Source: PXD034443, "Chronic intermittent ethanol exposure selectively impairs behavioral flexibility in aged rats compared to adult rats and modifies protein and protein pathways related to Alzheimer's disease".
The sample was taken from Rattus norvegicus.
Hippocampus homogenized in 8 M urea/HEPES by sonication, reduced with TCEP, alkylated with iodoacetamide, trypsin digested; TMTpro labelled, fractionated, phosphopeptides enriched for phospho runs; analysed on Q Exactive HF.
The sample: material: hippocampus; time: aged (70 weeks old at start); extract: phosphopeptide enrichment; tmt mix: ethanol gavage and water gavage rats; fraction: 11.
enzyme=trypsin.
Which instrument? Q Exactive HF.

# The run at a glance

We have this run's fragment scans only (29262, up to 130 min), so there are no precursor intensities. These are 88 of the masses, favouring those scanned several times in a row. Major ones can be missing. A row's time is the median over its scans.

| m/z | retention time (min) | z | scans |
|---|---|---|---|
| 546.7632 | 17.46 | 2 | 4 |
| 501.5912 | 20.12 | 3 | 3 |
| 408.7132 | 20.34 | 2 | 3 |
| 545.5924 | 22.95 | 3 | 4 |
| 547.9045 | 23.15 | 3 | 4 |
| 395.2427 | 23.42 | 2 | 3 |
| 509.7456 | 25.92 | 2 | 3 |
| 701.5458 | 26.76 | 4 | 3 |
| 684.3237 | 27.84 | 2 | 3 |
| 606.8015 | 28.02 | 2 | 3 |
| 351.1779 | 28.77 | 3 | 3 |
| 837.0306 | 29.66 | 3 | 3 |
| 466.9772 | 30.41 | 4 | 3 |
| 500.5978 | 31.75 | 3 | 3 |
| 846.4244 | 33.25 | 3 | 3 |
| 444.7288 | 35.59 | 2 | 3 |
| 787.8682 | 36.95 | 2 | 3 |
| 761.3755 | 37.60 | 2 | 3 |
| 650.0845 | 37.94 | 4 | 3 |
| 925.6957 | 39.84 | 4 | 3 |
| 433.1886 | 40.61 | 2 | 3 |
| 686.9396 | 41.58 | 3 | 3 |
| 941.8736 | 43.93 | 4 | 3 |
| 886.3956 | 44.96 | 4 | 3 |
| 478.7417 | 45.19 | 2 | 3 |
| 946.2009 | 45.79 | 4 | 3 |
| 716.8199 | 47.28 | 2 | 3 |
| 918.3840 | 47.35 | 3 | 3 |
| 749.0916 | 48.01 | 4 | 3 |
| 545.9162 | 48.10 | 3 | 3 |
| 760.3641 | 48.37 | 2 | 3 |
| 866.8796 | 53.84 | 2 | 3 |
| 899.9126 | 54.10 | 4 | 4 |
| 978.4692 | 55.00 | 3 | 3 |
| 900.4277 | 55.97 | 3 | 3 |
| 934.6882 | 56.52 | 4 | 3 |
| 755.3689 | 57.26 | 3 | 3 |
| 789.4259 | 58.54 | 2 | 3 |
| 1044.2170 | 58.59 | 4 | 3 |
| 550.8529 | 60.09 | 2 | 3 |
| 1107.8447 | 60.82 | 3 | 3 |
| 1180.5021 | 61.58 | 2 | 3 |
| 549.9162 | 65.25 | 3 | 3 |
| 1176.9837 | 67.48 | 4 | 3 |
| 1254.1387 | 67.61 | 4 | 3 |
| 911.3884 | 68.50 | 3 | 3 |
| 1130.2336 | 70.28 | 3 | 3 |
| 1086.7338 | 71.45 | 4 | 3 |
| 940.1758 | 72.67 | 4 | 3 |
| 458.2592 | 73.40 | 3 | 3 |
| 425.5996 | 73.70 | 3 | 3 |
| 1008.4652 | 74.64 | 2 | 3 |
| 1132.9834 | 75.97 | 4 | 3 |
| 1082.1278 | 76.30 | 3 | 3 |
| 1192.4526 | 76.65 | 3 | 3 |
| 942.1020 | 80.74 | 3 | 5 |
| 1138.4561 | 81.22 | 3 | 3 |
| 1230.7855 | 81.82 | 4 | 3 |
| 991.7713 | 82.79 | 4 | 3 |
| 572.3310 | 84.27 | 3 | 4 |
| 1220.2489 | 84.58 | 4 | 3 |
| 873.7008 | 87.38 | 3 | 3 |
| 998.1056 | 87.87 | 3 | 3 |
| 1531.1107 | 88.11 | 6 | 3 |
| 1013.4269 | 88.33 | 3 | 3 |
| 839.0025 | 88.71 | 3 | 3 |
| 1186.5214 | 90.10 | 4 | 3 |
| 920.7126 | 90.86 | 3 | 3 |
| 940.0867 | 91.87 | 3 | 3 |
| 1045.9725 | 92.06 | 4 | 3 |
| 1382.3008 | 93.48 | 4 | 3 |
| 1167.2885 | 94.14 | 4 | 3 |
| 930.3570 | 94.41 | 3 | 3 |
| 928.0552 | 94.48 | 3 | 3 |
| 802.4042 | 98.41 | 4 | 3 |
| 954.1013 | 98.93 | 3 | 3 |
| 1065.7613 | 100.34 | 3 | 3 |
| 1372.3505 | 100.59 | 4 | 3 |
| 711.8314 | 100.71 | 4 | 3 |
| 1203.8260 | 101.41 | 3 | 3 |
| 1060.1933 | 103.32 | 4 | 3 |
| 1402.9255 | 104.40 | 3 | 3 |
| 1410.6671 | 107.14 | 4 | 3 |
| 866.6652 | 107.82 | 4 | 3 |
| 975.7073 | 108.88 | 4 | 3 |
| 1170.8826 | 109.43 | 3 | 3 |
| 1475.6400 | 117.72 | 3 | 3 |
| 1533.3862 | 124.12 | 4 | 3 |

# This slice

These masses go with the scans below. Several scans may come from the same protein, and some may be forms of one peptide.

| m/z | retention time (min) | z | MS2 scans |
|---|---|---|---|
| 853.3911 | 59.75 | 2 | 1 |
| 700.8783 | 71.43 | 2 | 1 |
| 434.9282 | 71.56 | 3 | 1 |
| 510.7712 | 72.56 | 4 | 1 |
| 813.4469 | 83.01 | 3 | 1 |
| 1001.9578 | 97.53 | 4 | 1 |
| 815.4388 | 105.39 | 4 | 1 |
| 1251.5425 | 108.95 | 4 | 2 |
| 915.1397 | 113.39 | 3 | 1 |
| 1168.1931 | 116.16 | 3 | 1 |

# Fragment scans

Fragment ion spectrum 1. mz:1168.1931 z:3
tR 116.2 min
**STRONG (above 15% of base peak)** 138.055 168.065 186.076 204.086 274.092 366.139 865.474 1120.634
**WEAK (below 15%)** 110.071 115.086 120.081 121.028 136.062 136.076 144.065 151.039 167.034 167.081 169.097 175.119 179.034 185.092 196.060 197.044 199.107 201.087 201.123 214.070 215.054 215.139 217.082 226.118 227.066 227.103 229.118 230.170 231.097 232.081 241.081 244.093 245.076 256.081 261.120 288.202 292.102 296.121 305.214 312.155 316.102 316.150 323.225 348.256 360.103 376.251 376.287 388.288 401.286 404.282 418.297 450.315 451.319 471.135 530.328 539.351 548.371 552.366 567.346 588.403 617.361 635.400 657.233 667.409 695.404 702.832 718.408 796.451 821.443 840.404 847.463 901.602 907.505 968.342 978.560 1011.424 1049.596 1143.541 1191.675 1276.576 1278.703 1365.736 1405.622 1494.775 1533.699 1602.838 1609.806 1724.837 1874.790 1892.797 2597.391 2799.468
Match: (tmtpro)-VYQTS(ph)PTDEDEEDDESSAAALFTSELLR (confidence 98%)
Source protein: non-specific serine/threonine protein kinase (Tnik, A0A0G2K490)
Fragment annotation: y1 +R 175.119; y2 +L 288.202; y3 +L 401.286; y4 +E 530.328; y5 +S 617.361; y6 +T 718.408; y7 +F 865.474; y8 +L 978.560; y9 +A 1049.596; y10 +A 1120.634; y11 +A 1191.675; y12 +S 1278.703; y13 +S 1365.736; y14 +E 1494.775; y15 +D 1609.806; y16 +D 1724.837; b1 +(tmtpro)-V 404.282; b2 +Y 567.346; b3 +Q 695.404; b4 +T 796.451; b8 1276.576; b9 +E 1405.622; y7-18 847.463; b7-18 1143.541; a1 376.287; a2 539.351; a3 667.409; DED internal 360.103; Imm-F 120.081; Imm-Y 136.076; cleaved tag 305.214

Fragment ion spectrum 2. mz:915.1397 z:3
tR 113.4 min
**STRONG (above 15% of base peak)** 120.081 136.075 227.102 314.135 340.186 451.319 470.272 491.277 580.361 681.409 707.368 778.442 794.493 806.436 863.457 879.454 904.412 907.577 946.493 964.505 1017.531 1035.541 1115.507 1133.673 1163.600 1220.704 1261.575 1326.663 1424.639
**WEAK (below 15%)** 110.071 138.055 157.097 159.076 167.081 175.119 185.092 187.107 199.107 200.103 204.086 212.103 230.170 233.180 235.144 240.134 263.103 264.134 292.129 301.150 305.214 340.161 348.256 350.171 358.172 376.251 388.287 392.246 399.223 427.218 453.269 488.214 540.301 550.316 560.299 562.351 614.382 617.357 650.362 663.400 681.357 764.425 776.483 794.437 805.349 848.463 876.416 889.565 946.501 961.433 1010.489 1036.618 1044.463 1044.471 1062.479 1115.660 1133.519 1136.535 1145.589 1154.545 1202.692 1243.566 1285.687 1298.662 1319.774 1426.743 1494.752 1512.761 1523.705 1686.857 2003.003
Match: (tmtpro)-AN(deam)SFVGTAQY(ph)VSPELLTEK(tmtpro) (confidence 90%)
Source protein: 3-phosphoinositide-dependent protein kinase 1 (Pdpk1, O55173)
Fragment annotation: y1 +K(tmtpro) 451.319; y2 +E 580.361; y3 +T 681.409; y4 +L 794.493; y5 +L 907.577; y6 +E 1036.618; y7 +P 1133.673; y8 +S 1220.704; y9 +V 1319.774; b1 +(tmtpro)-A 376.251; b2 +N(deam) 491.277; b10 1424.639; b11 +V 1523.705; y2-18 562.351; y3-18 663.400; y4-18 776.483; y5-18 889.565; y7-18 1115.660; y8-18 1202.692; b3-18 560.299; b4-18 707.368; b5-18 806.436; b6-18 863.457; b7-18 964.505; b8-18 1035.541; b9-18 1163.600; a1 348.256; a3 550.316; VG internal 157.097; GT internal 159.076; SP-18 internal 167.081; SP internal 185.092; VS internal 187.107; PE-28 internal 199.107; AQ internal 200.103; PE internal 227.102; TAQ internal 301.150; SPE internal 314.135; PEL internal 340.186; GTAQ internal 358.172; SPEL internal 427.218; PELL internal 453.269; Imm-F 120.081; Imm-Y 136.075; cleaved tag 305.214

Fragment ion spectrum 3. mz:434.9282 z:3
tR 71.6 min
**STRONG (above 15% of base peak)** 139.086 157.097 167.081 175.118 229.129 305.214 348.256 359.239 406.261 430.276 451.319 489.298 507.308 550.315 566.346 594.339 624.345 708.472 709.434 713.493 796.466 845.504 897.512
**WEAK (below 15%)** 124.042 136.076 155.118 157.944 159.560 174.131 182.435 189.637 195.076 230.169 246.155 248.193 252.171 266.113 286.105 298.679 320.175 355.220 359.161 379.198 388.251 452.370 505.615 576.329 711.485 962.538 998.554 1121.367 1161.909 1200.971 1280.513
Match: (tmtpro)-TTSIS(-h2o)PALAR (confidence 85%)
Source protein: non-specific serine/threonine protein kinase (Tnik, A0A0G2K490)
Fragment annotation: y1 +R 175.118; y2 +A 246.155; y3 +L 359.239; y4 +A 430.276; y6^2 +S(-h2o)P 298.679; y7 +I 709.434; y7^2 355.220; y8 +S 796.466; y9 +T 897.512; b1 +(tmtpro)-T 406.261; b2 +T 507.308; b3 +S 594.339; y2-17 229.129; b2-18 489.298; b3-18 576.329; a3 566.346; S(-h2o)P-28 internal 139.086; S(-h2o)P internal 167.081; cleaved tag 305.214

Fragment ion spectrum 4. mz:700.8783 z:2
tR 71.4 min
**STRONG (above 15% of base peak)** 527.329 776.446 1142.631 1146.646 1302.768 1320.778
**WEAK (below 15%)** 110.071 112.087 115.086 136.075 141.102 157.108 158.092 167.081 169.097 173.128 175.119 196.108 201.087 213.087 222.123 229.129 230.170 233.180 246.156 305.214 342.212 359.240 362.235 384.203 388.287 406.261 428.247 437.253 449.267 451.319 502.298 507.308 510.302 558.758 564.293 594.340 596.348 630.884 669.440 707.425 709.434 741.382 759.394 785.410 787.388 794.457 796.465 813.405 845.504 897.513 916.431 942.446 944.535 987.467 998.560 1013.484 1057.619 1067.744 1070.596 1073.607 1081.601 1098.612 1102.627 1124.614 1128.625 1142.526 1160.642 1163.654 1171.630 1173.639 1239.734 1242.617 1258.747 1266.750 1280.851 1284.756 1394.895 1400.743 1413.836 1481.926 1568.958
Compared with scan 3, the neutral mass is about 97.98 Da heavier. Shared peaks include that scan's b1, b2, b3, y1, y2 and y3.
Match: (tmtpro)-TTSIS(ph)PALAR (confidence 99%)
Source protein: non-specific serine/threonine protein kinase (Tnik, A0A0G2K490)
Fragment annotation: y1 +R 175.119; y2 +A 246.156; y3 +L 359.240; y5 +PA 527.329; b1 +(tmtpro)-T 406.261; b2 +T 507.308; b3 +S 594.340; b4 +I 707.425; y1-18 157.108; y1-17 158.092; y2-17 229.129; y3-17 342.212; y5-17 510.302; y6-98 596.348; y7-98 709.434; y8-98 796.465; y9-98 897.513; b5-98 776.446; b7-98 944.535; b8-98 1057.619; p 1400.743; Imm-R-17 112.087; cleaved tag 305.214

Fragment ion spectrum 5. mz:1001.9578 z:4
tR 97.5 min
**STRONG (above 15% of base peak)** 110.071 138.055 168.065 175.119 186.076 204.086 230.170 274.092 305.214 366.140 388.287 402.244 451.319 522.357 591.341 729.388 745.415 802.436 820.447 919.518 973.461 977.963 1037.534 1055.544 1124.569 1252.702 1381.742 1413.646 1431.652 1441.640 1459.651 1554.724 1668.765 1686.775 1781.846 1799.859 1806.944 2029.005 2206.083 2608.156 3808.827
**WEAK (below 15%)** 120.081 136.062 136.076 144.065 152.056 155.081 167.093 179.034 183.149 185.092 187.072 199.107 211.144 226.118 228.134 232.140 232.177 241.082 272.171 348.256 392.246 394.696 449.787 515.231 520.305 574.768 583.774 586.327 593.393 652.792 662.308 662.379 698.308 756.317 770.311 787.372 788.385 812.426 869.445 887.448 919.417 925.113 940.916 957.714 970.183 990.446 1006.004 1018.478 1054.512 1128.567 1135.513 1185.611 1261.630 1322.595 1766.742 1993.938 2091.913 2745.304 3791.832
Match: (tmtpro)-SGHSDS(ph)NGFAGHINLPDLVQQSHSPAGT(ph)PTEGLGR (confidence 70%); alternatively (tmtpro)-SGHSDSNGFAGHINLPDLVQQS(ph)HSPAGT(ph)PTEGLGR (confidence 10%)
The doubt is over which residue is modified.
Source protein: non-specific serine/threonine protein kinase (Tnik, A0A0G2K490)
Fragment annotation for the first candidate: y1 +R 175.119; y2 +G 232.140; y4 +GL 402.244; y7 +PTE 729.388; y11 1135.513; b1 +(tmtpro)-S 392.246; b3 +GH 586.327; b5 +SD 788.385; b5^2 394.696; y8-98 812.426; y9-98 869.445; y11-98 1037.534; y12-98 1124.569; y13-98 1261.630; y20-98 2029.005; y22-98^2 1128.567; PAG internal 226.118; GLG internal 228.134; Imm-H 110.071; Imm-F 120.081; cleaved tag 305.214

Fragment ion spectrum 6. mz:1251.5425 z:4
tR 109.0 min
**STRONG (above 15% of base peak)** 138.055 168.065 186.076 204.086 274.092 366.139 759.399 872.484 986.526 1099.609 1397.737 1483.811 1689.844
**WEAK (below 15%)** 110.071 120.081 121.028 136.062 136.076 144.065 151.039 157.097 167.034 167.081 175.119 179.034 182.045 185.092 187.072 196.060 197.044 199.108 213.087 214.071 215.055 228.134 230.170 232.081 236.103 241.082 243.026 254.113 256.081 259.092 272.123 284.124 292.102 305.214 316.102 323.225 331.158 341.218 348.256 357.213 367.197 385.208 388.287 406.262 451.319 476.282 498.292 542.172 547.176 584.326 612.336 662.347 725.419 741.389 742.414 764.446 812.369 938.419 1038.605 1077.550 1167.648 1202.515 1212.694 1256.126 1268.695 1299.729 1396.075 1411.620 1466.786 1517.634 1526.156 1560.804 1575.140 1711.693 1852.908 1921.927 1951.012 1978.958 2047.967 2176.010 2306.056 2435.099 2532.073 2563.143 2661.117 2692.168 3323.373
Match: (tmtpro)-GEK(tmtpro)DETEYEYS(ph)GS(ph)EEEEEENDSGEPSSILNLPGESTLR (confidence 98%)
Source protein: non-specific serine/threonine protein kinase (Tnik, A0A0G2K490)
Fragment annotation: y1 +R 175.119; y4 +STL 476.282; y6 +GE 662.347; y7 +P 759.399; y8 +L 872.484; y9 +N 986.526; y10 +L 1099.609; y11 +I 1212.694; y12 +S 1299.729; y14 +PS 1483.811; y14^2 742.414; b4 1038.605; b5 +E 1167.648; b5^2 584.326; b6 +T 1268.695; b7 +E 1397.737; b8 +Y 1560.804; b9 +E 1689.844; b10 +Y 1852.908; y7-18 741.389; y14-17 1466.786; b11-98 1921.927; b12-98 1978.958; b15-98^2 1202.515; b18-98^2 1396.075; b20-98^2 1517.634; b21-98^2 1575.140; b24-98^2 1711.693; PSS-18 internal 254.113; PSS internal 272.123; GEP internal 284.124; ILN internal 341.218; PSSI internal 385.208; PSSIL internal 498.292; PSSILN internal 612.336; Imm-Y 136.076; cleaved tag 305.214

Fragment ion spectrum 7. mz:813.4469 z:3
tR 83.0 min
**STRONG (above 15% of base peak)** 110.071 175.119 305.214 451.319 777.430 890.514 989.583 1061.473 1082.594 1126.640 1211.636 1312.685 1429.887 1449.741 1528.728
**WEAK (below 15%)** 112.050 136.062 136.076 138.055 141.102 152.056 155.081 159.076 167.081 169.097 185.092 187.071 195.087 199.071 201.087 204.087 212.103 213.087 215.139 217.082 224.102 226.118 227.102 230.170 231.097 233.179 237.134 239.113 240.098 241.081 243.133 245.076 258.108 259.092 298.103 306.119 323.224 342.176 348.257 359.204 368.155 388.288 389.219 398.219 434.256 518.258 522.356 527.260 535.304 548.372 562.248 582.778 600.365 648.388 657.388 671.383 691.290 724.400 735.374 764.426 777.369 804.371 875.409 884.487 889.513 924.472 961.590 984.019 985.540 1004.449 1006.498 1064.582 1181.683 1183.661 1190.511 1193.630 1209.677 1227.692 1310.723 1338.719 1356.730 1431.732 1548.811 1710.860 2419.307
Match: (tmtpro)-ETIELVHTEPTNVAQLPSR (confidence 99%)
Source protein: Twinfilin actin-binding protein 2 (Twf2, A0A8I6A2H9)
Fragment annotation: y1 +R 175.119; y3 +PS 359.204; y6 +AQL 671.383; y8 +NV 884.487; y9 +T 985.540; y10 +P 1082.594; y11 +E 1211.636; y12 +T 1312.685; y13 +H 1449.741; y14 +V 1548.811; b1 +(tmtpro)-E 434.256; b2 +T 535.304; b3 +I 648.388; b4 +E 777.430; b5 +L 890.514; b6 +V 989.583; b7 +H 1126.640; b8 +T 1227.692; b9 +E 1356.730; b15^2 984.019; y3-17 342.176; y10-18 1064.582; y11-18 1193.630; y13-18 1431.732; b8-18 1209.677; b9-18 1338.719; a6 961.590; PS-18 internal 167.081; PS internal 185.092; TE-18 internal 213.087; TI internal 215.139; EP internal 227.102; TE internal 231.097; VH internal 237.134; HT internal 239.113; IE internal 243.133; HTE internal 368.155; Imm-H 110.071; cleaved tag 305.214

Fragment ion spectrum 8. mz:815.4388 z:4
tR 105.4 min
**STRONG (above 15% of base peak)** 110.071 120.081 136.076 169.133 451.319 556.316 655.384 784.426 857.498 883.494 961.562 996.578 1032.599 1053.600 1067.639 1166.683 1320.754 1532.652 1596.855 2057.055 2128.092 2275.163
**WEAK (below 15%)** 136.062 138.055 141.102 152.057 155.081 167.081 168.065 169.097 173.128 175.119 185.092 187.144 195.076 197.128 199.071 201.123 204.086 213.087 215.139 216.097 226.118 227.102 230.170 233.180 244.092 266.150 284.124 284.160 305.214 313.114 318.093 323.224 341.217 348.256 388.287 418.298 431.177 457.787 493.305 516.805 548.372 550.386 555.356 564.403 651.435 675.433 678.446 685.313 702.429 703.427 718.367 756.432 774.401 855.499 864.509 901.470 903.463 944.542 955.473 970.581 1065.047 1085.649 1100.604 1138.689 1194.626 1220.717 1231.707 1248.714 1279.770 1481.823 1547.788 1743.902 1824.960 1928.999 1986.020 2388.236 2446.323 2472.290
Match: (tmtpro)-HNVEVLGILSDDVETDSVAPGENLK(tmtpro) (confidence 99%)
Source protein: G1 to S phase transition 1 (Gspt1, M0RC00)
Fragment annotation: y1 +K(tmtpro) 451.319; y2 +L 564.403; y3 +N 678.446; y5 +GE 864.509; y6 +P 961.562; y7 +A 1032.599; y7^2 516.805; b2 +(tmtpro)-HN 556.316; b3 +V 655.384; b4 +E 784.426; b5 +V 883.494; b6 +L 996.578; b7 +G 1053.600; b8 +I 1166.683; b9 +L 1279.770; b11 +SD 1481.823; b12 +D 1596.855; b14 +VE 1824.960; y6-17 944.542; a4 756.432; a5 855.499; a8 1138.689; AP-28 internal 141.102; PG internal 155.081; AP internal 169.097; LS-28 internal 173.128; LS internal 201.123; EN-28 internal 216.097; APG internal 226.118; EN internal 244.092; PGE internal 284.124; SDD internal 318.093; LSDD internal 431.177; Imm-H 110.071; cleaved tag 305.214

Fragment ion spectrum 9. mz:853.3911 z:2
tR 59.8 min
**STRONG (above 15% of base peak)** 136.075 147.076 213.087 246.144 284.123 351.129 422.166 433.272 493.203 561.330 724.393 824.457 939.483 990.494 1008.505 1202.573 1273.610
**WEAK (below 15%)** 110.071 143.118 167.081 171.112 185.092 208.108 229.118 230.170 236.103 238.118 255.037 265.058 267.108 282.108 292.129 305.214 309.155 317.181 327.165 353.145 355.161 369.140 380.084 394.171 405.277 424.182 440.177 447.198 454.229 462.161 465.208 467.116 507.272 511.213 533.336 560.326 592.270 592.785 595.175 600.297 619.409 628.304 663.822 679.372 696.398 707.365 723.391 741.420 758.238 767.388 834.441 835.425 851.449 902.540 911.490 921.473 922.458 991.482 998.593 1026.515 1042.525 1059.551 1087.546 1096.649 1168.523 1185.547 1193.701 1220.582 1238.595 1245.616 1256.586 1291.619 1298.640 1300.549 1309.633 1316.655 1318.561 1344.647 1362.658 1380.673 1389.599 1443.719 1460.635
Match: (tmtpro)-QQYQSS(ph)PDAAVQ (confidence 99%)
Source protein: 3-phosphoinositide-dependent protein kinase 1 (Pdpk1, O55173)
Fragment annotation: y1 +Q 147.076; y2 +V 246.144; y3 +A 317.181; y6 +PDA 600.297; b1 +(tmtpro)-Q 433.272; b2 +Q 561.330; b3 +Y 724.393; b5 +QS 939.483; b8 +S(ph)PD 1318.561; b9 +A 1389.599; b10 +A 1460.635; y2-17 229.118; b3-17 707.365; b4-18 834.441; b4-17 835.425; b5-18 921.473; b5-17 922.458; b6-98 1008.505; b8-98 1220.582; b8-18 1300.549; b9-98 1291.619; b10-98 1362.658; a1 405.277; a2 533.336; a3 696.398; a5 911.490; AV-28 internal 143.118; AV internal 171.112; PD-28 internal 185.092; PD internal 213.087; SS(ph) internal 255.037; S(ph)P internal 265.058; PDA internal 284.123; QY internal 292.129; PDAA internal 355.161; S(ph)PD internal 380.084; PDAAV internal 454.229; SS(ph)PD internal 467.116; Imm-Y 136.075; cleaved tag 305.214

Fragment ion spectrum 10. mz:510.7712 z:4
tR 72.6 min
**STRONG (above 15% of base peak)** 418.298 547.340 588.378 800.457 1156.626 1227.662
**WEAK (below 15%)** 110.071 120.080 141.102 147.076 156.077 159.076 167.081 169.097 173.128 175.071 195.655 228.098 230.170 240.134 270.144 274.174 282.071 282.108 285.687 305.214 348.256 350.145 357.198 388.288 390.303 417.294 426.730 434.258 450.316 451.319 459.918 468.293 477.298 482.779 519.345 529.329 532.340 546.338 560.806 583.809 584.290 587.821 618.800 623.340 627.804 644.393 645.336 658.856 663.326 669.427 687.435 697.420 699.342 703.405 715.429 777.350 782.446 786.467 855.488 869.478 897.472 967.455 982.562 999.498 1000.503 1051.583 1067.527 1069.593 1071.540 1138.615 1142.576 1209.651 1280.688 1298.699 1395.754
Match: (tmtpro)-LEPAASSLS(ph)PDHK(tmtpro) (confidence 99%)
Source protein: Paralemmin A kinase anchor protein (Pakap, A0A8I6A5A3)
Fragment annotation: y1 +K(tmtpro) 451.319; y2 +H 588.378; y3 +D 703.405; y4 +P 800.457; y5 +S(ph) 967.455; y7^2 +SL 584.290; y8^2 +S 627.804; y9^2 +A 663.326; b1 +(tmtpro)-L 418.298; b2 +E 547.340; b3 +P 644.393; b4 +A 715.429; b5 +A 786.467; y4-18 782.446; y5-98 869.478; y6-98 982.562; y7-98 1069.593; y8-98 1156.626; y8-18^2 618.800; y9-98 1227.662; y10-98 1298.699; y11-98 1395.754; b2-18 529.329; b4-18 697.420; b6-18 855.488; a1 390.303; a2 519.345; a4 687.435; PA-28 internal 141.102; SS-28 internal 147.076; AS internal 159.076; PA internal 169.097; SS internal 175.071; PAA internal 240.134; PDH internal 350.145; Imm-H 110.071; cleaved tag 305.214

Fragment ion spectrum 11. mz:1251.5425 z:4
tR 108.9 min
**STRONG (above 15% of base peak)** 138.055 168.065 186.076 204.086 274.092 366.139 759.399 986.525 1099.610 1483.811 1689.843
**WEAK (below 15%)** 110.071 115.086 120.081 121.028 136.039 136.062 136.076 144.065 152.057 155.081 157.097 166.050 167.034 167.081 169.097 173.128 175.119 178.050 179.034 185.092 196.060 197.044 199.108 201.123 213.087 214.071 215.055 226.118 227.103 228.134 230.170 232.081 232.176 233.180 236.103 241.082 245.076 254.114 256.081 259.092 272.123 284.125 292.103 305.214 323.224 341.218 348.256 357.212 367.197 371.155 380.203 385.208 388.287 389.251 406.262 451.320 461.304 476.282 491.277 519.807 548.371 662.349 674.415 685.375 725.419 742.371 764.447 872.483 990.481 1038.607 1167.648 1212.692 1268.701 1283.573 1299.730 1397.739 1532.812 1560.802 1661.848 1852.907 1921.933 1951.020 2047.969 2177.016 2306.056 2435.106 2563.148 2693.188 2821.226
Match: (tmtpro)-GEK(tmtpro)DETEYEYS(ph)GS(ph)EEEEEENDSGEPSSILNLPGESTLR (confidence 40%); alternatively (tmtpro)-GEK(tmtpro)DETEYEYS(ph)GSEEEEEENDS(ph)GEPSSILNLPGESTLR (confidence 40%); alternatively (tmtpro)-GEK(tmtpro)DETEYEYSGS(ph)EEEEEENDS(ph)GEPSSILNLPGESTLR (confidence 15%)
The doubt is over which residue is modified.
Source protein: non-specific serine/threonine protein kinase (Tnik, A0A0G2K490)
Fragment annotation for the first candidate: y1 +R 175.119; y3 +TL 389.251; y4 +S 476.282; y6 +GE 662.349; y7 +P 759.399; y7^2 380.203; y8 +L 872.483; y9 +N 986.525; y10 +L 1099.610; y11 +I 1212.692; y12 +S 1299.730; y14 +PS 1483.811; b2 +(tmtpro)-GE 491.277; b4 +K(tmtpro)D 1038.607; b4^2 519.807; b5 +E 1167.648; b6 +T 1268.701; b7 +E 1397.739; b8 +Y 1560.802; b9 +E 1689.843; b10 +Y 1852.907; y7-17 742.371; y13-17^2 685.375; b11-98 1921.933; a8 1532.812; a9 1661.848; PSS-18 internal 254.114; PSS internal 272.123; GEP internal 284.125; ILN internal 341.218; SGEP internal 371.155; PSSI internal 385.208; Imm-Y 136.076; cleaved tag 305.214

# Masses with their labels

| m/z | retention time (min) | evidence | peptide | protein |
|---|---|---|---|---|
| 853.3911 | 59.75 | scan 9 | (tmtpro)-QQYQSS(ph)PDAAVQ | Pdpk1 |
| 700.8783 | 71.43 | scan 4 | (tmtpro)-TTSIS(ph)PALAR | Tnik |
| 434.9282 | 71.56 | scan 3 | (tmtpro)-TTSIS(-h2o)PALAR | Tnik |
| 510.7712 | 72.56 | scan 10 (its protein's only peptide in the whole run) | (tmtpro)-LEPAASSLS(ph)PDHK(tmtpro) | Pakap (rests on one peptide) |
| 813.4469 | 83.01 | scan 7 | (tmtpro)-ETIELVHTEPTNVAQLPSR | Twf2 |
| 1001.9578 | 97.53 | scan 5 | (tmtpro)-SGHSDS(ph)NGFAGHINLPDLVQQSHSPAGT(ph)PTEGLGR (site uncertain) | Tnik |
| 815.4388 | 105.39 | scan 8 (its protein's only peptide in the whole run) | (tmtpro)-HNVEVLGILSDDVETDSVAPGENLK(tmtpro) | Gspt1 (rests on one peptide) |
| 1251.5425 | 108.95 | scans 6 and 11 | (tmtpro)-GEK(tmtpro)DETEYEYS(ph)GS(ph)EEEEEENDSGEPSSILNLPGESTLR | Tnik |
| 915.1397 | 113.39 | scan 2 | (tmtpro)-AN(deam)SFVGTAQY(ph)VSPELLTEK(tmtpro) | Pdpk1 |
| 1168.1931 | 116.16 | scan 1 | (tmtpro)-VYQTS(ph)PTDEDEEDDESSAAALFTSELLR | Tnik |

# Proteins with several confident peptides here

- Scans 1, 3, 4, 5, 6 and 11: 4 peptides of non-specific serine/threonine protein kinase (Tnik, A0A0G2K490). These scans cover residues 314-351, 676-685, 915-949 and 981-1008 of its 1360 residues.
- Scans 2 and 9: 2 peptides of 3-phosphoinositide-dependent protein kinase 1 (Pdpk1, O55173). These scans cover residues 242-260 and 548-559 of its 559 residues.